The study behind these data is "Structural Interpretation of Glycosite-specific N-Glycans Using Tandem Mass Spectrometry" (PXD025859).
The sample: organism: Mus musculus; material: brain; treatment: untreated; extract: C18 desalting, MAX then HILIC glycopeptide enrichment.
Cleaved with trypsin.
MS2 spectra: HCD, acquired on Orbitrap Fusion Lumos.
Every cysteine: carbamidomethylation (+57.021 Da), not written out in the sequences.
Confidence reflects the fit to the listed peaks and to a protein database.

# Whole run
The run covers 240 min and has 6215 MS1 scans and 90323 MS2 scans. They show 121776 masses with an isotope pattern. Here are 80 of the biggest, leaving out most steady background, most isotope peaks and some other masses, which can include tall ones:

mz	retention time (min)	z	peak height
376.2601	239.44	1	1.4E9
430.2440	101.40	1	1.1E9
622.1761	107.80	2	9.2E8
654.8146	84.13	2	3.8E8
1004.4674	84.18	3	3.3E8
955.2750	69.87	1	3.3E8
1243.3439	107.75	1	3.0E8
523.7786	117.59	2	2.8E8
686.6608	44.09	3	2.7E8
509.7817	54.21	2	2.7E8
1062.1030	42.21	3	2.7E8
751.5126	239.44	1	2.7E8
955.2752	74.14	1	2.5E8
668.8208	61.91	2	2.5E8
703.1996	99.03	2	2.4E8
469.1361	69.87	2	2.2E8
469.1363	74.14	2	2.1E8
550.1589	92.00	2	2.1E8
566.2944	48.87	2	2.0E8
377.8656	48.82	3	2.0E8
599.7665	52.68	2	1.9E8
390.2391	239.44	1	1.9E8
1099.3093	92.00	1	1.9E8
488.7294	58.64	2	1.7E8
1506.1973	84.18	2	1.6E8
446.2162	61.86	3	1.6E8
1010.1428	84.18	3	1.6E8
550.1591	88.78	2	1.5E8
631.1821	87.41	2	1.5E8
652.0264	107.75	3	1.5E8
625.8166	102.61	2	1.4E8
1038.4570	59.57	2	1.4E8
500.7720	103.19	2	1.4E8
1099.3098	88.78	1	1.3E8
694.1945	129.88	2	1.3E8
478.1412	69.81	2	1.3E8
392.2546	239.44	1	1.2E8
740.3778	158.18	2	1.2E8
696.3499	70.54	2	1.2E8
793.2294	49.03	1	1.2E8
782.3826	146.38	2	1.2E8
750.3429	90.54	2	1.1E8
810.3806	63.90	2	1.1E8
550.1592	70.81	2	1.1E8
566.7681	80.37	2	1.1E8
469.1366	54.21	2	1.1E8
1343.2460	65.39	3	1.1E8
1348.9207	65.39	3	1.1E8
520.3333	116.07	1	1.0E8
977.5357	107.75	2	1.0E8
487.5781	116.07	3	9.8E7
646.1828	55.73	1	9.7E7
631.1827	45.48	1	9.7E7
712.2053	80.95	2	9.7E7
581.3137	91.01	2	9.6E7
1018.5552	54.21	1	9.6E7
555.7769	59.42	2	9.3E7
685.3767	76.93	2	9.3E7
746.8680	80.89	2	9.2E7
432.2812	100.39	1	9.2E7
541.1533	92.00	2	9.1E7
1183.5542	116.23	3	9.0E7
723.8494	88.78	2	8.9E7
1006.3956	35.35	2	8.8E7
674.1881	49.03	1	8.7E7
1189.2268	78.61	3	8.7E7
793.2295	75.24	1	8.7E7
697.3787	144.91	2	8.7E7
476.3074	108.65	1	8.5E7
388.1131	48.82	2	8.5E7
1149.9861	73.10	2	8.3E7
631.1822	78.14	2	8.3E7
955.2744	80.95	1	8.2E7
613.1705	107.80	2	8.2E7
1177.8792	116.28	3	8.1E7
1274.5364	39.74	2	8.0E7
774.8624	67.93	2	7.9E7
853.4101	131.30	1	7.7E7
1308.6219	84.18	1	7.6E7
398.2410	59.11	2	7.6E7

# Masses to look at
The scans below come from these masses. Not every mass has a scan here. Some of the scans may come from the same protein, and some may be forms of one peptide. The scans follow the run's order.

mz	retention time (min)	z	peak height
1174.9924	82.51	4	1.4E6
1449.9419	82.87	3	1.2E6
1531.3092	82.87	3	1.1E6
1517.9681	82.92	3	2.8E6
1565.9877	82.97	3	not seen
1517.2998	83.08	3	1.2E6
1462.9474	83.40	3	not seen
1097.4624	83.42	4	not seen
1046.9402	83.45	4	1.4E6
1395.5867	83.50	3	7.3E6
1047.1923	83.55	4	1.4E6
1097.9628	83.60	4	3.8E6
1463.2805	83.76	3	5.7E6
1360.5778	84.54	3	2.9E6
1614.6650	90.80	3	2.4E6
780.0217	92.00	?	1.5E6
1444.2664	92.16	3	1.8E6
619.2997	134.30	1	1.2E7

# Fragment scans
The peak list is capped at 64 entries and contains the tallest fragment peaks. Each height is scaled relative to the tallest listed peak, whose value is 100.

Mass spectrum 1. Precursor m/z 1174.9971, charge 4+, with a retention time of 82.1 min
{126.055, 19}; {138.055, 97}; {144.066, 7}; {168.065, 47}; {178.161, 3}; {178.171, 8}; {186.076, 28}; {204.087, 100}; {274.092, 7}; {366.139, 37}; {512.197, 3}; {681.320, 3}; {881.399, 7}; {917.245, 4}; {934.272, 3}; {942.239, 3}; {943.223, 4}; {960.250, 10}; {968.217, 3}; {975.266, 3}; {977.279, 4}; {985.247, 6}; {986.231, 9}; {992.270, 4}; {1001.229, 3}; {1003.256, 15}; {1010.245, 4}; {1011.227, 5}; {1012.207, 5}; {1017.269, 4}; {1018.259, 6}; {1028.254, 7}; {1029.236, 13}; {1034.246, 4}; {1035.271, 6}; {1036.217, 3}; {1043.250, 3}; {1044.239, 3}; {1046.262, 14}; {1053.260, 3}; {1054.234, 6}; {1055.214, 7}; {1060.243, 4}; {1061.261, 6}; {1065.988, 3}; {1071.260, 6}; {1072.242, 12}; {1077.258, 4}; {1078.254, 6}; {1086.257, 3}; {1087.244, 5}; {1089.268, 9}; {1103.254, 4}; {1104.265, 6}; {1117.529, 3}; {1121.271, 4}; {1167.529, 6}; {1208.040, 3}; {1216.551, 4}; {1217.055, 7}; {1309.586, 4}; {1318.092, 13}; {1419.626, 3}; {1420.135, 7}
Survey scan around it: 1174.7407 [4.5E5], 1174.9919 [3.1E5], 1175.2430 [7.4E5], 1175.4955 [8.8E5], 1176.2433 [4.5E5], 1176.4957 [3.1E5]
Fragment ions: no assignments
Top hit: no confident match

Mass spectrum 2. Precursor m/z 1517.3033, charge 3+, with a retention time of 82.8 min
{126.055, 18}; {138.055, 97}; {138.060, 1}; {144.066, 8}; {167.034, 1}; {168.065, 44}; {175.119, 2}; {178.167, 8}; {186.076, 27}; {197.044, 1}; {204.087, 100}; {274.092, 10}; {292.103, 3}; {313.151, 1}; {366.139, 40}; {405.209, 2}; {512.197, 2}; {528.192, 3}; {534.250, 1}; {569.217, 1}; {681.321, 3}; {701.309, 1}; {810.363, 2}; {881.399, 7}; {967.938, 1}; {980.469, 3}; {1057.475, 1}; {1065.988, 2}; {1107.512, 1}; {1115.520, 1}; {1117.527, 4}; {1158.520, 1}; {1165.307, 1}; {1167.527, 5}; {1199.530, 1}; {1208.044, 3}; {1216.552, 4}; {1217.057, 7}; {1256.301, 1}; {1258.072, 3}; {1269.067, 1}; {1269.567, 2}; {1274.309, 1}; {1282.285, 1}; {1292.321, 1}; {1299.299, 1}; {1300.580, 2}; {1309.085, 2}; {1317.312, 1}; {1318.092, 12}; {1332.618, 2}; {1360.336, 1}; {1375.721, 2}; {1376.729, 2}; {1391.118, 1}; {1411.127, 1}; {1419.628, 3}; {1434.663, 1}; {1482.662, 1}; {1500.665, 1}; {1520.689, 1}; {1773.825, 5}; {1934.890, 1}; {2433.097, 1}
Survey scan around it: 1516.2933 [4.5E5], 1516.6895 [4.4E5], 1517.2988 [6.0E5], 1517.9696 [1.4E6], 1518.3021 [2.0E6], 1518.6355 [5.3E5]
Fragment ions:
- y1 +R, 175.119
- y3 +TE, 405.209
- y4 +E, 534.250
- y5 +F, 681.321
- y6 +E, 810.363
- y7 +A, 881.399
- y8 +V, 980.469
- y9 +H, 1117.527
- y11 +SQ, 1332.618
- y13 +ST, 1520.689
- y19(2+), 1065.988
- y20(2+) +V, 1115.520
- b7, 701.309
- y19-NH3(2+), 1057.475
- HexNAc fragment, 138.055
- HexNAc fragment, 144.066
- HexNAc-2H2O, 168.065
- HexNAc-H2O, 186.076
- HexNAc, 204.087
- HexHexNAc, 366.139
- HexHexNAcFuc, 512.197
- Hex2HexNAc, 528.192
- Y0(2+), 1216.552
- Y1(2+), 1318.092
- Y1+Fuc(2+), 1391.118
- Y2(2+), 1419.628
- Y3(2+), 1500.665
- int(PNT), 313.151
- Y0(2+) 13C, 1217.057
Top hit: SDVPNTSPNSTSQHVAEFETER carrying about 2118 Da of N-glycan of unsettled composition
Match probability: 0.90
Other contenders: none in contention
From: Receptor-type tyrosine-protein phosphatase zeta (Ptprz1, B9EKR1)

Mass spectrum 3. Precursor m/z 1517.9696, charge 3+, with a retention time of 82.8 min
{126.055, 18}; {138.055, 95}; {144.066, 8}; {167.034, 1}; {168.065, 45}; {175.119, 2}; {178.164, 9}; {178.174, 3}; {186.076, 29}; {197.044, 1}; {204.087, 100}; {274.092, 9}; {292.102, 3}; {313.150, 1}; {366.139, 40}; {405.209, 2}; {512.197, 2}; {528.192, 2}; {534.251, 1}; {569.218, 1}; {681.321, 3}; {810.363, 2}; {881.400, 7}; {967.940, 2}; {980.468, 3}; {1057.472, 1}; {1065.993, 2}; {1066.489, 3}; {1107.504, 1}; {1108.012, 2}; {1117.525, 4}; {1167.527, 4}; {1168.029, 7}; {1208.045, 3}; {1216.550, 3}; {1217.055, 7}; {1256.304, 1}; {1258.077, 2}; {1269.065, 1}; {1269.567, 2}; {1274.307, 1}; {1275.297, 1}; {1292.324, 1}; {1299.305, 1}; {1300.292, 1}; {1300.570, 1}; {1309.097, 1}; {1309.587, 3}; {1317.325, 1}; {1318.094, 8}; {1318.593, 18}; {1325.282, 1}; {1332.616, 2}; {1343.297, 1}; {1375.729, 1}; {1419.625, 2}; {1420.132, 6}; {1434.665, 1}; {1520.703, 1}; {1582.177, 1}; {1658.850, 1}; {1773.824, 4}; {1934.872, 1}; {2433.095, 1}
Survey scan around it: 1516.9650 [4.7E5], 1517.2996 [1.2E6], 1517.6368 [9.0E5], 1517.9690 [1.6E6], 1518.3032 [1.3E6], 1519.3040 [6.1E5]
Fragment ions:
- y1 +R, 175.119
- y3 +TE, 405.209
- y4 +E, 534.251
- y5 +F, 681.321
- y6 +E, 810.363
- y7 +A, 881.400
- y8 +V, 980.468
- y9 +H, 1117.525
- y11 +SQ, 1332.616
- y13 +ST, 1520.703
- y19(2+), 1065.993
- y19-NH3(2+), 1057.472
- HexNAc fragment, 138.055
- HexNAc fragment, 144.066
- HexNAc-2H2O, 168.065
- HexNAc-H2O, 186.076
- HexNAc, 204.087
- HexHexNAc, 366.139
- HexHexNAcFuc, 512.197
- Hex2HexNAc, 528.192
- Y0(2+), 1216.550
- Y1(2+), 1318.094
- Y2(2+), 1419.625
- int(PNT), 313.150
- y19(2+) 13C, 1066.489
- Y0(2+) 13C, 1217.055
- Y1(2+) 13C, 1318.593
- Y2(2+) 13C, 1420.132
Top hit: SDVPNTSPNSTSQHVAEFETER carrying about 2118 Da of N-glycan of unsettled composition, taking the precursor as the M+2 isotope peak
Match probability: 0.90
Other contenders: none in contention
From: Receptor-type tyrosine-protein phosphatase zeta (Ptprz1, B9EKR1)

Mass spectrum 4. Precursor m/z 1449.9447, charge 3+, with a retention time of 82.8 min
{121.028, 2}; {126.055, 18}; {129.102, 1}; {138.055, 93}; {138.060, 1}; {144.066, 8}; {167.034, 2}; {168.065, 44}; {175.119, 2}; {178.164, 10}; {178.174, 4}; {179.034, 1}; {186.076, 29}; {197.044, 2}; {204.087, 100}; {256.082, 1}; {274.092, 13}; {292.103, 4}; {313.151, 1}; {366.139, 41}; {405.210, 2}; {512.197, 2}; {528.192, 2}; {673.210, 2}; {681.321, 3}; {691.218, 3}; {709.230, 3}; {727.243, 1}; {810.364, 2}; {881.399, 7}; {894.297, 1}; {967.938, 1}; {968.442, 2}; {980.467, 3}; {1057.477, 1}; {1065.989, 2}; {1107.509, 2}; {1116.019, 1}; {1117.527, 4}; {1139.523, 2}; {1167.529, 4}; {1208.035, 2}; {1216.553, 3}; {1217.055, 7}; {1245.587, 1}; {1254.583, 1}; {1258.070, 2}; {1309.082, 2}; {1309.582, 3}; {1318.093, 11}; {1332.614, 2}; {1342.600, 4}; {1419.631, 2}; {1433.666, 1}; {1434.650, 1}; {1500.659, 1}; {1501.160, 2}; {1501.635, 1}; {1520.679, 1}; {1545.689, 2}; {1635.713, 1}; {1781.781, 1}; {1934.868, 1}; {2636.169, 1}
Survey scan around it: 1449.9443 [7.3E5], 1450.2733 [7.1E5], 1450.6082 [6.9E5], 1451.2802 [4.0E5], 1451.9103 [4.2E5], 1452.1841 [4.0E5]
Fragment ions:
- y1 +R, 175.119
- y3 +TE, 405.210
- y5 +FE, 681.321
- y6 +E, 810.364
- y7 +A, 881.399
- y8 +V, 980.467
- y9 +H, 1117.527
- y10 +Q, 1245.587
- y11 +S, 1332.614
- y12 +T, 1433.666
- y19(2+), 1065.989
- y19-NH3(2+), 1057.477
- HexNAc fragment, 138.055
- HexNAc fragment, 144.066
- HexNAc-2H2O, 168.065
- HexNAc-H2O, 186.076
- HexNAc, 204.087
- HexHexNAc, 366.139
- HexHexNAcFuc, 512.197
- Hex2HexNAc, 528.192
- Y0(2+), 1216.553
- Y1(2+), 1318.093
- Y2(2+), 1419.631
- Y3(2+), 1500.659
- int(PNT), 313.151
- Y0(2+) 13C, 1217.055
- Y3(2+) 13C, 1501.160
Top hit: SDVPNTSPNSTSQHVAEFETER carrying about 1915 Da of N-glycan of unsettled composition, taking the precursor as the M+1 isotope peak
Match probability: 0.90
Other contenders: none in contention
From: Receptor-type tyrosine-protein phosphatase zeta (Ptprz1, B9EKR1)

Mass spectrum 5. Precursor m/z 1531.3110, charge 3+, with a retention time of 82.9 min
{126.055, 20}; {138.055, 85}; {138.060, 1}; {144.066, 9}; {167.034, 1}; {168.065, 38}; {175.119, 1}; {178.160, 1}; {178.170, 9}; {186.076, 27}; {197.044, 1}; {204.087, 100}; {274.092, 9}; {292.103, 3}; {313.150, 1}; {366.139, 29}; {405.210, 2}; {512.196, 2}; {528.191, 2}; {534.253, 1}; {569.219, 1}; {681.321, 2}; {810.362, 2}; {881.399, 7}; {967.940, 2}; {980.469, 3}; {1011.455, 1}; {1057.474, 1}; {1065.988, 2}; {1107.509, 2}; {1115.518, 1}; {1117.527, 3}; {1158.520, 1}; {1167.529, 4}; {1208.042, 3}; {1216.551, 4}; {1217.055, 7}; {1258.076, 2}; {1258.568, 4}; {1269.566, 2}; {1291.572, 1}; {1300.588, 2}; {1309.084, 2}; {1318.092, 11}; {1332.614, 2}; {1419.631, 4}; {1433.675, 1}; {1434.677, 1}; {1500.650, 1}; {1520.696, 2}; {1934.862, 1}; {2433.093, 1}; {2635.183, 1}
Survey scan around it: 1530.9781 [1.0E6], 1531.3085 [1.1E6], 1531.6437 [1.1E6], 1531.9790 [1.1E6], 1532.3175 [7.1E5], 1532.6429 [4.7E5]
Fragment ions:
- y1 +R, 175.119
- y3 +TE, 405.210
- y4 +E, 534.253
- y5 +F, 681.321
- y6 +E, 810.362
- y7 +A, 881.399
- y8 +V, 980.469
- y9 +H, 1117.527
- y11 +SQ, 1332.614
- y12 +T, 1433.675
- y13 +S, 1520.696
- y19(2+), 1065.988
- y20(2+) +V, 1115.518
- y19-NH3(2+), 1057.474
- HexNAc fragment, 138.055
- HexNAc fragment, 144.066
- HexNAc-2H2O, 168.065
- HexNAc-H2O, 186.076
- HexNAc, 204.087
- HexHexNAc, 366.139
- HexHexNAcFuc, 512.196
- Hex2HexNAc, 528.191
- Y0(2+), 1216.551
- Y1(2+), 1318.092
- Y2(2+), 1419.631
- Y3(2+), 1500.650
- Y1, 2635.183
- int(PNT), 313.150
- Y0(2+) 13C, 1217.055
- y12 13C, 1434.677
Top hit: SDVPNTSPNSTSQHVAEFETER, glycosylated (about 2159 Da of glycan, composition uncertain), taking the precursor as the M+1 isotope peak
Match probability: 0.90
Other contenders: none in contention
From: Receptor-type tyrosine-protein phosphatase zeta (Ptprz1, B9EKR1)

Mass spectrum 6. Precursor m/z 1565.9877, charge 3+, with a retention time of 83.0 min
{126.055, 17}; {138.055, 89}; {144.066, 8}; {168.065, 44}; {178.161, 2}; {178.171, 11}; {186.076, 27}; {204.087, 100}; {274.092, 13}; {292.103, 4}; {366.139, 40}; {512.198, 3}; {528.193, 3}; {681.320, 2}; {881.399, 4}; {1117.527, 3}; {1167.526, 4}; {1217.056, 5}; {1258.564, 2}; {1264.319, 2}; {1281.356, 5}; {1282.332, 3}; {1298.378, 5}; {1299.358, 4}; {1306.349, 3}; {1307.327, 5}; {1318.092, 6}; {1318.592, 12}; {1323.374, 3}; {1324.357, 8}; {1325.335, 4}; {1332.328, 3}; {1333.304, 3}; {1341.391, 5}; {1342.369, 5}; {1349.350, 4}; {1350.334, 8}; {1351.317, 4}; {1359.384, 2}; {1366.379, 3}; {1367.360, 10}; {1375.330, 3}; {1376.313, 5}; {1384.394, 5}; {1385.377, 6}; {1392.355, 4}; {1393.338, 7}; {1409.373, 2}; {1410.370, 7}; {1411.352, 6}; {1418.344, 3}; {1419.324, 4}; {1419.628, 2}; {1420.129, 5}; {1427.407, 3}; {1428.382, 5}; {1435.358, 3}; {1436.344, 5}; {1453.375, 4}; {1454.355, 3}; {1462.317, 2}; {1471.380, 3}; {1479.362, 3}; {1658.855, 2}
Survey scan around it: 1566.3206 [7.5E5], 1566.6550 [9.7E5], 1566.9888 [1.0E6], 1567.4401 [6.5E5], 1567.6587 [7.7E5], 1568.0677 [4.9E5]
Fragment ions: no assignments
Top hit: not identified

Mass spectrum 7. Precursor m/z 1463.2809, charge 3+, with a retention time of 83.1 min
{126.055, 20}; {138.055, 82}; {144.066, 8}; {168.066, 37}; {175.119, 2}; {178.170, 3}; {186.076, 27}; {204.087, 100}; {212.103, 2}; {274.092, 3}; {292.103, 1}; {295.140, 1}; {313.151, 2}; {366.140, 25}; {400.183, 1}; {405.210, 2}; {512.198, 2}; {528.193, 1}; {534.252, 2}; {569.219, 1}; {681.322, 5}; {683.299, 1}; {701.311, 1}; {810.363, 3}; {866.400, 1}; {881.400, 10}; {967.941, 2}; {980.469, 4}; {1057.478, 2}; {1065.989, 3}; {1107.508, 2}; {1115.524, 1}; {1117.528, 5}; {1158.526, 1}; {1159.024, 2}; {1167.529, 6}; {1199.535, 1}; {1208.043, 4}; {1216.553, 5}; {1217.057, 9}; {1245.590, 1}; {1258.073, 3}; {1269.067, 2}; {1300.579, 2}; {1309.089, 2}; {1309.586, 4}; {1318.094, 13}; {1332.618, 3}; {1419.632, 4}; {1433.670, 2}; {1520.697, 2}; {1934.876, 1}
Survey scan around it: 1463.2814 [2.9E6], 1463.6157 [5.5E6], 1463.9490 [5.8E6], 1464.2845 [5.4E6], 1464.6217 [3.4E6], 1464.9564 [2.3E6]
Fragment ions:
- y1 +R, 175.119
- y3 +TE, 405.210
- y4 +E, 534.252
- y5 +F, 681.322
- y6 +E, 810.363
- y7 +A, 881.400
- y8 +V, 980.469
- y9 +H, 1117.528
- y10 +Q, 1245.590
- y11 +S, 1332.618
- y12 +T, 1433.670
- y13 +S, 1520.697
- y15(2+) +PN, 866.400
- y19(2+), 1065.989
- y20(2+) +V, 1115.524
- b7, 701.311
- y19-NH3(2+), 1057.478
- b7-H2O, 683.299
- HexNAc fragment, 138.055
- HexNAc fragment, 144.066
- HexNAc-2H2O, 168.066
- HexNAc-H2O, 186.076
- HexNAc, 204.087
- HexHexNAc, 366.140
- HexHexNAcFuc, 512.198
- Hex2HexNAc, 528.193
- Y0(2+), 1216.553
- Y1(2+), 1318.094
- Y2(2+), 1419.632
- int(PN), 212.103
- int(PNT-H2O), 295.140
- int(PNT), 313.151
- int(PNTS), 400.183
- Y0(2+) 13C, 1217.057
Top hit: SDVPNTSPNSTSQHVAEFETER with an N-glycan of about 1956 Da, composition not settled
Match probability: 0.90
Other contenders: none in contention
From: Receptor-type tyrosine-protein phosphatase zeta (Ptprz1, B9EKR1)

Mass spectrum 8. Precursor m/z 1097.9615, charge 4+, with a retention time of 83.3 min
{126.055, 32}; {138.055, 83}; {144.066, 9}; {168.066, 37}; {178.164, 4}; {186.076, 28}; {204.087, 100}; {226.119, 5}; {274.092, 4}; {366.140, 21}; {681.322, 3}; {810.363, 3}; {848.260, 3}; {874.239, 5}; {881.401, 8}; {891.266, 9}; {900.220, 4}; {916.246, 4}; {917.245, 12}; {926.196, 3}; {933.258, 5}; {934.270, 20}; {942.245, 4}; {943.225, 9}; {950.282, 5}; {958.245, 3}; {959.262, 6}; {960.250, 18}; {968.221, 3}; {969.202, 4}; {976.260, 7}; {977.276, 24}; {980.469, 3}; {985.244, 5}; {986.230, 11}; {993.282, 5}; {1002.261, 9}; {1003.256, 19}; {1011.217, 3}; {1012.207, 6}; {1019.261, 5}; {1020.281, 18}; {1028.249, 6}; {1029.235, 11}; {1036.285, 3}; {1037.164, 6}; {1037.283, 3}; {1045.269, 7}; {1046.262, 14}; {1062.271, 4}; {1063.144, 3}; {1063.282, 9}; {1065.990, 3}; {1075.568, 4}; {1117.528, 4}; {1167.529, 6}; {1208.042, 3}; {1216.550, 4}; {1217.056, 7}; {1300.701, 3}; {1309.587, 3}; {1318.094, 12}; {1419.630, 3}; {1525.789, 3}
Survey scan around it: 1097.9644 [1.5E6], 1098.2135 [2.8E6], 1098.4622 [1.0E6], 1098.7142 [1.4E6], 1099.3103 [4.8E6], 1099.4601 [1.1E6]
Fragment ions:
- y5, 681.322
- y6 +E, 810.363
- y7 +A, 881.401
- y8 +V, 980.469
- y9 +H, 1117.528
- y19(2+), 1065.990
- HexNAc fragment, 138.055
- HexNAc fragment, 144.066
- HexNAc-2H2O, 168.066
- HexNAc-H2O, 186.076
- HexNAc, 204.087
- HexHexNAc, 366.140
- Y0(2+), 1216.550
- Y1(2+), 1318.094
- Y2(2+), 1419.630
- Y0(2+) 13C, 1217.056
Top hit: SDVPNTSPNSTSQHVAEFETER, glycosylated (about 1956 Da of glycan, composition uncertain), taking the precursor as the M+1 isotope peak
Match probability: 0.90
Other contenders: none in contention
From: Receptor-type tyrosine-protein phosphatase zeta (Ptprz1, B9EKR1)

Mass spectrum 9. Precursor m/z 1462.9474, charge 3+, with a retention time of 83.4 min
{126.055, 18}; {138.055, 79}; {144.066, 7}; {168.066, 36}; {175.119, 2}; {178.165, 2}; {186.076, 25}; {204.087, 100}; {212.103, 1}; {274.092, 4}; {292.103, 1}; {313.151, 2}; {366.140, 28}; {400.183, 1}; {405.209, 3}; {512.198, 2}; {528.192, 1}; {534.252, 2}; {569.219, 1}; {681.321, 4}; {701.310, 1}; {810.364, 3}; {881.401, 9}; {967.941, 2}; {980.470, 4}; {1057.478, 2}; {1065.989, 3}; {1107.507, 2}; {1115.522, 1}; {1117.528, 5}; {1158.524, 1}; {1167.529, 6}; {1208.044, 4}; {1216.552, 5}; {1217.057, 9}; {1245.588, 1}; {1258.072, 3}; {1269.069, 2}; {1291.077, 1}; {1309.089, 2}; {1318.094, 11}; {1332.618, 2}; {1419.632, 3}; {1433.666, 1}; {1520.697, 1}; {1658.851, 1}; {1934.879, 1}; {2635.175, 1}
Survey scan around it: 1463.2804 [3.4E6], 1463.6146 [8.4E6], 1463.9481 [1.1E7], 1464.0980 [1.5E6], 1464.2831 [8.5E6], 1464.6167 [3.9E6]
Fragment ions:
- y1 +R, 175.119
- y3 +TE, 405.209
- y4 +E, 534.252
- y5 +F, 681.321
- y6 +E, 810.364
- y7 +A, 881.401
- y8 +V, 980.470
- y9 +H, 1117.528
- y10 +Q, 1245.588
- y11 +S, 1332.618
- y12 +T, 1433.666
- y13 +S, 1520.697
- y19(2+), 1065.989
- y20(2+) +V, 1115.522
- b7, 701.310
- y19-NH3(2+), 1057.478
- HexNAc fragment, 138.055
- HexNAc fragment, 144.066
- HexNAc-2H2O, 168.066
- HexNAc-H2O, 186.076
- HexNAc, 204.087
- NeuAc-H2O, 274.092
- NeuAc, 292.103
- HexHexNAc, 366.140
- Hex2HexNAc, 528.192
- Y0(2+), 1216.552
- Y1(2+), 1318.094
- Y2(2+), 1419.632
- Y1, 2635.175
- int(PN), 212.103
- int(PNT), 313.151
- int(PNTS), 400.183
- Y0(2+) 13C, 1217.057
Top hit: SDVPNTSPNSTSQHVAEFETER, glycosylated (about 1955 Da of glycan, composition uncertain)
Match probability: 0.90
Other contenders: none in contention
From: Receptor-type tyrosine-protein phosphatase zeta (Ptprz1, B9EKR1)

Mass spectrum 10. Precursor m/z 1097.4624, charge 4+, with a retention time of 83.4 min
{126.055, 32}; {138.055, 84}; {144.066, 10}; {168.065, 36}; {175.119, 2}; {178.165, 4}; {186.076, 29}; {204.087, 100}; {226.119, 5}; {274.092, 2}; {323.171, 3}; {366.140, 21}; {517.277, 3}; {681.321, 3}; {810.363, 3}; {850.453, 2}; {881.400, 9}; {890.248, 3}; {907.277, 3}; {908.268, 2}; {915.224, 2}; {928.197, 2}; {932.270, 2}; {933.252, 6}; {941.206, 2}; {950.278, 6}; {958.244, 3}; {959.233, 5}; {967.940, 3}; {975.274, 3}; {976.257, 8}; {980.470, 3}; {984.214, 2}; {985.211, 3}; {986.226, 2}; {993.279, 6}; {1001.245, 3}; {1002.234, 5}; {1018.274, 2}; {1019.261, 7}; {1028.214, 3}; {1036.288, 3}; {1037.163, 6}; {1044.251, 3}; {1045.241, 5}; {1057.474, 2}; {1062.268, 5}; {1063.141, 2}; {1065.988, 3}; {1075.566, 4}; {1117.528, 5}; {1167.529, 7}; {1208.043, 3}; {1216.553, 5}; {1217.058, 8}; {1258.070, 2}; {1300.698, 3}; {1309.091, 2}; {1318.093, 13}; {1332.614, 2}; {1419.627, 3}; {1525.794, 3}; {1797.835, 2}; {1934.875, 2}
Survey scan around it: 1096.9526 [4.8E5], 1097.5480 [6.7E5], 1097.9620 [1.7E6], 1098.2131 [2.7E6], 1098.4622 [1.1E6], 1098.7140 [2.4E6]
Fragment ions:
- y1 +R, 175.119
- y5, 681.321
- y6 +E, 810.363
- y7 +A, 881.400
- y8 +V, 980.470
- y9 +H, 1117.528
- y11 +SQ, 1332.614
- y19(2+), 1065.988
- y19-NH3(2+), 1057.474
- HexNAc fragment, 138.055
- HexNAc fragment, 144.066
- HexNAc-2H2O, 168.065
- HexNAc-H2O, 186.076
- HexNAc, 204.087
- NeuAc-H2O, 274.092
- HexHexNAc, 366.140
- Y0(2+), 1216.553
- Y1(2+), 1318.093
- Y2(2+), 1419.627
- Y0(2+) 13C, 1217.058
Top hit: SDVPNTSPNSTSQHVAEFETER, glycosylated (about 1955 Da of glycan, composition uncertain)
Match probability: 0.90
Other contenders: none in contention
From: Receptor-type tyrosine-protein phosphatase zeta (Ptprz1, B9EKR1)

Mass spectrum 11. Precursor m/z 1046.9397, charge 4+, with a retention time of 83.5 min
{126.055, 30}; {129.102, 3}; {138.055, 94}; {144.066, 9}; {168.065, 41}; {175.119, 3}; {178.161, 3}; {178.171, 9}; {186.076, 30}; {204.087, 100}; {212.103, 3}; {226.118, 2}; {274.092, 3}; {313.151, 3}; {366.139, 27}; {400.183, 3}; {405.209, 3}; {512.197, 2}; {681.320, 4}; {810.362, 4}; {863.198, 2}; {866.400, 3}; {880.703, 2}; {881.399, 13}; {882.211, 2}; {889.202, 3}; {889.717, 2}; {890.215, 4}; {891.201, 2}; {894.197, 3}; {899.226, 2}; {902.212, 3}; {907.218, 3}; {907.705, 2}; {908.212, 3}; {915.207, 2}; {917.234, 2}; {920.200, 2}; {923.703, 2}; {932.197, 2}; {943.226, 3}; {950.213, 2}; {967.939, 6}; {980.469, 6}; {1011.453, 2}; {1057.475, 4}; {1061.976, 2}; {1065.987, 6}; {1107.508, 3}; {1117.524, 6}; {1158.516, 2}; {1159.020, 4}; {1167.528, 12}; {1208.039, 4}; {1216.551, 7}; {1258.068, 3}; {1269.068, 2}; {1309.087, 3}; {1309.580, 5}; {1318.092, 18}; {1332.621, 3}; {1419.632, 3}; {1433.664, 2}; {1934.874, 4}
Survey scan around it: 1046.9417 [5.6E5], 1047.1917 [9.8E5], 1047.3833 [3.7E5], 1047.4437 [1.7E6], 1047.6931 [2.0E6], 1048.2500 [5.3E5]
Fragment ions:
- y1 +R, 175.119
- y3 +TE, 405.209
- y5 +FE, 681.320
- y6 +E, 810.362
- y7 +A, 881.399
- y8 +V, 980.469
- y9 +H, 1117.524
- y11 +SQ, 1332.621
- y12 +T, 1433.664
- y15(2+) +PNS, 866.400
- y19(2+), 1065.987
- y19-NH3(2+), 1057.475
- HexNAc fragment, 138.055
- HexNAc fragment, 144.066
- HexNAc-2H2O, 168.065
- HexNAc-H2O, 186.076
- HexNAc, 204.087
- HexHexNAc, 366.139
- HexHexNAcFuc, 512.197
- Y0(2+), 1216.551
- Y1(2+), 1318.092
- Y2(2+), 1419.632
- int(PN), 212.103
- int(PNT), 313.151
- int(PNTS), 400.183
Top hit: SDVPNTSPNSTSQHVAEFETER, glycosylated (about 1753 Da of glycan, composition uncertain)
Match probability: 0.90
Other contenders: none in contention
From: Receptor-type tyrosine-protein phosphatase zeta (Ptprz1, B9EKR1)

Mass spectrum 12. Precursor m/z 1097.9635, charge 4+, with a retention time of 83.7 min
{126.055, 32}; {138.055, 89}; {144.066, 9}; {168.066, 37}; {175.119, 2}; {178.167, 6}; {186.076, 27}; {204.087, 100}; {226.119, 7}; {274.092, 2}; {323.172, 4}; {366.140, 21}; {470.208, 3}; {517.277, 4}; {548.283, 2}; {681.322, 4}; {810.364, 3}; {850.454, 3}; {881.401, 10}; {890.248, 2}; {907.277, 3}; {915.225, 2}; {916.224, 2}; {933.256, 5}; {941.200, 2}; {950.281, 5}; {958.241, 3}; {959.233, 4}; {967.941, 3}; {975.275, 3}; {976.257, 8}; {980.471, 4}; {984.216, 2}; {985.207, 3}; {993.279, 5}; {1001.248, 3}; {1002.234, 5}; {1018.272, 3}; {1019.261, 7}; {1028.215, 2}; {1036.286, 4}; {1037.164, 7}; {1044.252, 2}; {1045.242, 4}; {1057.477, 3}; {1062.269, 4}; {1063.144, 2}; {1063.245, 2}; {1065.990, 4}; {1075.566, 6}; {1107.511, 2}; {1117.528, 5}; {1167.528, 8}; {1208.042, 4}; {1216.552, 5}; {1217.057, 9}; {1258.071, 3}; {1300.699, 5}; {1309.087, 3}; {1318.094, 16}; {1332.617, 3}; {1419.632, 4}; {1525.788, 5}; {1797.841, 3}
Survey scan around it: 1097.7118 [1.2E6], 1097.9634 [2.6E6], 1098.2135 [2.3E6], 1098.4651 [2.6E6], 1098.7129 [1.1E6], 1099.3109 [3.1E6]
Fragment ions:
- y1 +R, 175.119
- y5, 681.322
- y6 +E, 810.364
- y7 +A, 881.401
- y8 +V, 980.471
- y9 +H, 1117.528
- y11 +SQ, 1332.617
- y19(2+), 1065.990
- y19-NH3(2+), 1057.477
- HexNAc fragment, 138.055
- HexNAc fragment, 144.066
- HexNAc-2H2O, 168.066
- HexNAc-H2O, 186.076
- HexNAc, 204.087
- HexHexNAc, 366.140
- Y0(2+), 1216.552
- Y1(2+), 1318.094
- Y2(2+), 1419.632
- Y0(2+) 13C, 1217.057
Top hit: SDVPNTSPNSTSQHVAEFETER plus an N-glycan near 1956 Da; its composition is open, taking the precursor as the M+1 isotope peak
Match probability: 0.90
Other contenders: none in contention
From: Receptor-type tyrosine-protein phosphatase zeta (Ptprz1, B9EKR1)

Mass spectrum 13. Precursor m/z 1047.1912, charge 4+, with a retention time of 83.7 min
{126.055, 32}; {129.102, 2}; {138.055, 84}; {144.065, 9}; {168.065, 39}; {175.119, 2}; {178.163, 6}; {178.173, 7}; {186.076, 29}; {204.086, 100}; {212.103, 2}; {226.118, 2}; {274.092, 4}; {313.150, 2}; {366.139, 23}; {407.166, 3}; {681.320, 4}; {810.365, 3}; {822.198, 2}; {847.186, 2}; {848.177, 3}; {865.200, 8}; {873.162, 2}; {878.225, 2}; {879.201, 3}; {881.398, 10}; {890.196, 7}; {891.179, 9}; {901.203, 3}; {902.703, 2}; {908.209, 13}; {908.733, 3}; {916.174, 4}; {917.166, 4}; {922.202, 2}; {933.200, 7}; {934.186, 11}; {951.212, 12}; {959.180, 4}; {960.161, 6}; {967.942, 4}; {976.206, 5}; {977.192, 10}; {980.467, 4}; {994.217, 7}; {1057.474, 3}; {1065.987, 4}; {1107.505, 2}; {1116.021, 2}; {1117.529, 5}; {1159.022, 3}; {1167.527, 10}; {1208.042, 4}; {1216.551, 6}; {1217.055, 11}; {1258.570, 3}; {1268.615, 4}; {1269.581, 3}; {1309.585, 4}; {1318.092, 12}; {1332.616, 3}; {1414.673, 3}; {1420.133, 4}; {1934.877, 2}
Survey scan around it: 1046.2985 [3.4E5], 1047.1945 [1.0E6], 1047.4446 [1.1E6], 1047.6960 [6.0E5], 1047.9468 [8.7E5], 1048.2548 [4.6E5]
Fragment ions:
- y1 +R, 175.119
- y5, 681.320
- y6 +E, 810.365
- y7 +A, 881.398
- y8 +V, 980.467
- y9 +H, 1117.529
- y11 +SQ, 1332.616
- y19(2+), 1065.987
- y19-NH3(2+), 1057.474
- HexNAc fragment, 138.055
- HexNAc fragment, 144.065
- HexNAc-2H2O, 168.065
- HexNAc-H2O, 186.076
- HexNAc, 204.086
- HexHexNAc, 366.139
- Y0(2+), 1216.551
- Y1(2+), 1318.092
- int(PN), 212.103
- int(PNT), 313.150
- Y0(2+) 13C, 1217.055
Top hit: SDVPNTSPNSTSQHVAEFETER plus an N-glycan near 1753 Da; its composition is open, taking the precursor as the M+1 isotope peak
Match probability: 0.90
Other contenders: none in contention
From: Receptor-type tyrosine-protein phosphatase zeta (Ptprz1, B9EKR1)

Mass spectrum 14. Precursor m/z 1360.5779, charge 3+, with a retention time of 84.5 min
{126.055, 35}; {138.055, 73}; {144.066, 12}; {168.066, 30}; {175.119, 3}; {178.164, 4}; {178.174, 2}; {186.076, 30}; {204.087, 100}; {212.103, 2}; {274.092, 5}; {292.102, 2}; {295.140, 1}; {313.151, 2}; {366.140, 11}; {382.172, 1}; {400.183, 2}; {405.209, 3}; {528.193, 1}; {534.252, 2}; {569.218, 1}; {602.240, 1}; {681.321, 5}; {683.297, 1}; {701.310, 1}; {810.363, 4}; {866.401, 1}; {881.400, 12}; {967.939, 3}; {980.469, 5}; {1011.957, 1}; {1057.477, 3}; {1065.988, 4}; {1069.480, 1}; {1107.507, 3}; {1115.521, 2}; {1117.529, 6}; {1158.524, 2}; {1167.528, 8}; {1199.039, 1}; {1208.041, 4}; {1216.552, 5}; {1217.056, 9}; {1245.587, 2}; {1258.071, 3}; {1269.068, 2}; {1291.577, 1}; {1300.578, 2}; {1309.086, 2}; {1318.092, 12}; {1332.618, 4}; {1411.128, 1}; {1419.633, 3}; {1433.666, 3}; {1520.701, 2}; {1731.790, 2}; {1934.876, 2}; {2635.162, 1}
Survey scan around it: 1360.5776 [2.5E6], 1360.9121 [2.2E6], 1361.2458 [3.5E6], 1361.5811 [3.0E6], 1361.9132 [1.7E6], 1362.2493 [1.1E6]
Fragment ions:
- y1 +R, 175.119
- y3 +TE, 405.209
- y4 +E, 534.252
- y5 +F, 681.321
- y6 +E, 810.363
- y7 +A, 881.400
- y8 +V, 980.469
- y9 +H, 1117.529
- y10 +Q, 1245.587
- y11 +S, 1332.618
- y12 +T, 1433.666
- y13 +S, 1520.701
- y15 +PN, 1731.790
- y15(2+), 866.401
- y19(2+), 1065.988
- y20(2+) +V, 1115.521
- b7, 701.310
- y19-NH3(2+), 1057.477
- b7-H2O, 683.297
- HexNAc fragment, 138.055
- HexNAc fragment, 144.066
- HexNAc-2H2O, 168.066
- HexNAc-H2O, 186.076
- HexNAc, 204.087
- HexHexNAc, 366.140
- Hex2HexNAc, 528.193
- Y0(2+), 1216.552
- Y1(2+), 1318.092
- Y2(2+), 1419.633
- Y1, 2635.162
- int(PN), 212.103
- int(PNT-H2O), 295.140
- int(PNT), 313.151
- int(PNTS), 400.183
- Y0(2+) 13C, 1217.056
Top hit: SDVPNTSPNSTSQHVAEFETER, glycosylated (about 1648 Da of glycan, composition uncertain)
Match probability: 0.90
Other contenders: none in contention
From: Receptor-type tyrosine-protein phosphatase zeta (Ptprz1, B9EKR1)

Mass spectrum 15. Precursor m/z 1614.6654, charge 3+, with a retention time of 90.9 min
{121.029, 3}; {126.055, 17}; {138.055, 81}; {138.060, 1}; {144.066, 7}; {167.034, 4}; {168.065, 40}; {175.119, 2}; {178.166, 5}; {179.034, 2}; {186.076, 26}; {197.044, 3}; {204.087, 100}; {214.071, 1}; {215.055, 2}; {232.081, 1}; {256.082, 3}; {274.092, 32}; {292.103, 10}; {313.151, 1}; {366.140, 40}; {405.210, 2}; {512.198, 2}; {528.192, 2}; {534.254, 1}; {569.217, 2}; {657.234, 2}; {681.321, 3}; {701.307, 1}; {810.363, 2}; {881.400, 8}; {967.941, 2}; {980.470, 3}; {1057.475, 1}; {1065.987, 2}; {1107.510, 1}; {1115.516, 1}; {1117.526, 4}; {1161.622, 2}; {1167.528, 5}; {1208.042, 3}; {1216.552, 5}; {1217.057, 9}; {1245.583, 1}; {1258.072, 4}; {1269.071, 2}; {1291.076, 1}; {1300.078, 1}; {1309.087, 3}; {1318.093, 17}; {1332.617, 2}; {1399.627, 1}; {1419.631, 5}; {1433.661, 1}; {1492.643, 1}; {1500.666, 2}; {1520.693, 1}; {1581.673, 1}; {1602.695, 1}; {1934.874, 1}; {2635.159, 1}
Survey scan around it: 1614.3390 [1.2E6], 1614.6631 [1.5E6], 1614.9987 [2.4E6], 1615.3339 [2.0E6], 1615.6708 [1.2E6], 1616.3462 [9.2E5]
Fragment ions:
- y1 +R, 175.119
- y3 +TE, 405.210
- y4 +E, 534.254
- y5 +F, 681.321
- y6 +E, 810.363
- y7 +A, 881.400
- y8 +V, 980.470
- y9 +H, 1117.526
- y10 +Q, 1245.583
- y11 +S, 1332.617
- y12 +T, 1433.661
- y13 +S, 1520.693
- y19(2+), 1065.987
- y20(2+) +V, 1115.516
- b7, 701.307
- y19-NH3(2+), 1057.475
- HexNAc fragment, 138.055
- HexNAc fragment, 144.066
- HexNAc-2H2O, 168.065
- HexNAc-H2O, 186.076
- HexNAc, 204.087
- NeuAc-H2O, 274.092
- NeuAc, 292.103
- HexHexNAc, 366.140
- HexHexNAcFuc, 512.198
- Hex2HexNAc, 528.192
- HexHexNAcNeuAc, 657.234
- Y0(2+), 1216.552
- Y1(2+), 1318.093
- Y2(2+), 1419.631
- Y3(2+), 1500.666
- Y4(2+), 1581.673
- Y1, 2635.159
- int(PNT), 313.151
- Y0(2+) 13C, 1217.057
Top hit: SDVPNTSPNSTSQHVAEFETER carrying about 2409 Da of N-glycan of unsettled composition, taking the precursor as the M+1 isotope peak
Match probability: 0.90
Other contenders: none in contention
From: Receptor-type tyrosine-protein phosphatase zeta (Ptprz1, B9EKR1)

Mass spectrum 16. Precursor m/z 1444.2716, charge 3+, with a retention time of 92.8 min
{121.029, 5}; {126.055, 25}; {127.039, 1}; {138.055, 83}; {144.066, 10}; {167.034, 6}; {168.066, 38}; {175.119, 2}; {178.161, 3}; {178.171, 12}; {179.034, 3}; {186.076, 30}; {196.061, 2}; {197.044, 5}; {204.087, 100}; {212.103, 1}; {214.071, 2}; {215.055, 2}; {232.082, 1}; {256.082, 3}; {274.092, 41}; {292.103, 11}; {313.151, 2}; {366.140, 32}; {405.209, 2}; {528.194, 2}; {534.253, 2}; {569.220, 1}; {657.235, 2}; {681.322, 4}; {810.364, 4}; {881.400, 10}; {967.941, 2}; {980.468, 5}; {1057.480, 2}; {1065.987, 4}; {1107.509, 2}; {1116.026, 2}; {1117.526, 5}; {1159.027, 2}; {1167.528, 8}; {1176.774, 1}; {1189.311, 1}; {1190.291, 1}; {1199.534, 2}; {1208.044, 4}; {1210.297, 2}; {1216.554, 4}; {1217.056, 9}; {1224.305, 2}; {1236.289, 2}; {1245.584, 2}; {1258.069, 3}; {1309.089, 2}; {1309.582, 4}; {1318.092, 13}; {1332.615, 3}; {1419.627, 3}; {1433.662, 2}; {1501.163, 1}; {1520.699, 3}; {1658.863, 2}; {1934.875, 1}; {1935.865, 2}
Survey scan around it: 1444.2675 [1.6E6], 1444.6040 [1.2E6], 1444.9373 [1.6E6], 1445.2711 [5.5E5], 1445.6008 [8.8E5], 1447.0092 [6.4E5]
Fragment ions: no assignments
Top hit: not identified

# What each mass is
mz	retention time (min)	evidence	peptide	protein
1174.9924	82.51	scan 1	unknown	-
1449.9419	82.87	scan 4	SDVPNTSPNSTSQHVAEFETER carrying about 1915 Da of N-glycan of unsettled composition, taking the precursor as the M+1 isotope peak	Ptprz1
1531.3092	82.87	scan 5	SDVPNTSPNSTSQHVAEFETER plus an N-glycan near 2159 Da; its composition is open, taking the precursor as the M+1 isotope peak	Ptprz1
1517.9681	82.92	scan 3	SDVPNTSPNSTSQHVAEFETER with an N-glycan of about 2118 Da, composition not settled, taking the precursor as the M+2 isotope peak	Ptprz1
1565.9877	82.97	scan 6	unknown	-
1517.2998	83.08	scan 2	SDVPNTSPNSTSQHVAEFETER, glycosylated (about 2118 Da of glycan, composition uncertain)	Ptprz1
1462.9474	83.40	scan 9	SDVPNTSPNSTSQHVAEFETER, glycosylated (about 1955 Da of glycan, composition uncertain)	Ptprz1
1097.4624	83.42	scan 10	SDVPNTSPNSTSQHVAEFETER with an N-glycan of about 1955 Da, composition not settled	Ptprz1
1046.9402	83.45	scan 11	SDVPNTSPNSTSQHVAEFETER plus an N-glycan near 1753 Da; its composition is open	Ptprz1
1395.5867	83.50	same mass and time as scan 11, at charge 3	SDVPNTSPNSTSQHVAEFETER with an N-glycan of about 1753 Da, composition not settled	Ptprz1
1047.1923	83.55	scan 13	SDVPNTSPNSTSQHVAEFETER, glycosylated (about 1753 Da of glycan, composition uncertain), taking the precursor as the M+1 isotope peak	Ptprz1
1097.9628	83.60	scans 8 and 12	SDVPNTSPNSTSQHVAEFETER with an N-glycan of about 1956 Da, composition not settled, taking the precursor as the M+1 isotope peak	Ptprz1
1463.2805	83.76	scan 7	SDVPNTSPNSTSQHVAEFETER carrying about 1956 Da of N-glycan of unsettled composition	Ptprz1
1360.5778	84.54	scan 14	SDVPNTSPNSTSQHVAEFETER, glycosylated (about 1648 Da of glycan, composition uncertain)	Ptprz1
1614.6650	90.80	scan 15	SDVPNTSPNSTSQHVAEFETER carrying about 2409 Da of N-glycan of unsettled composition, taking the precursor as the M+1 isotope peak	Ptprz1
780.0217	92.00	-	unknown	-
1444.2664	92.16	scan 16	unknown	-
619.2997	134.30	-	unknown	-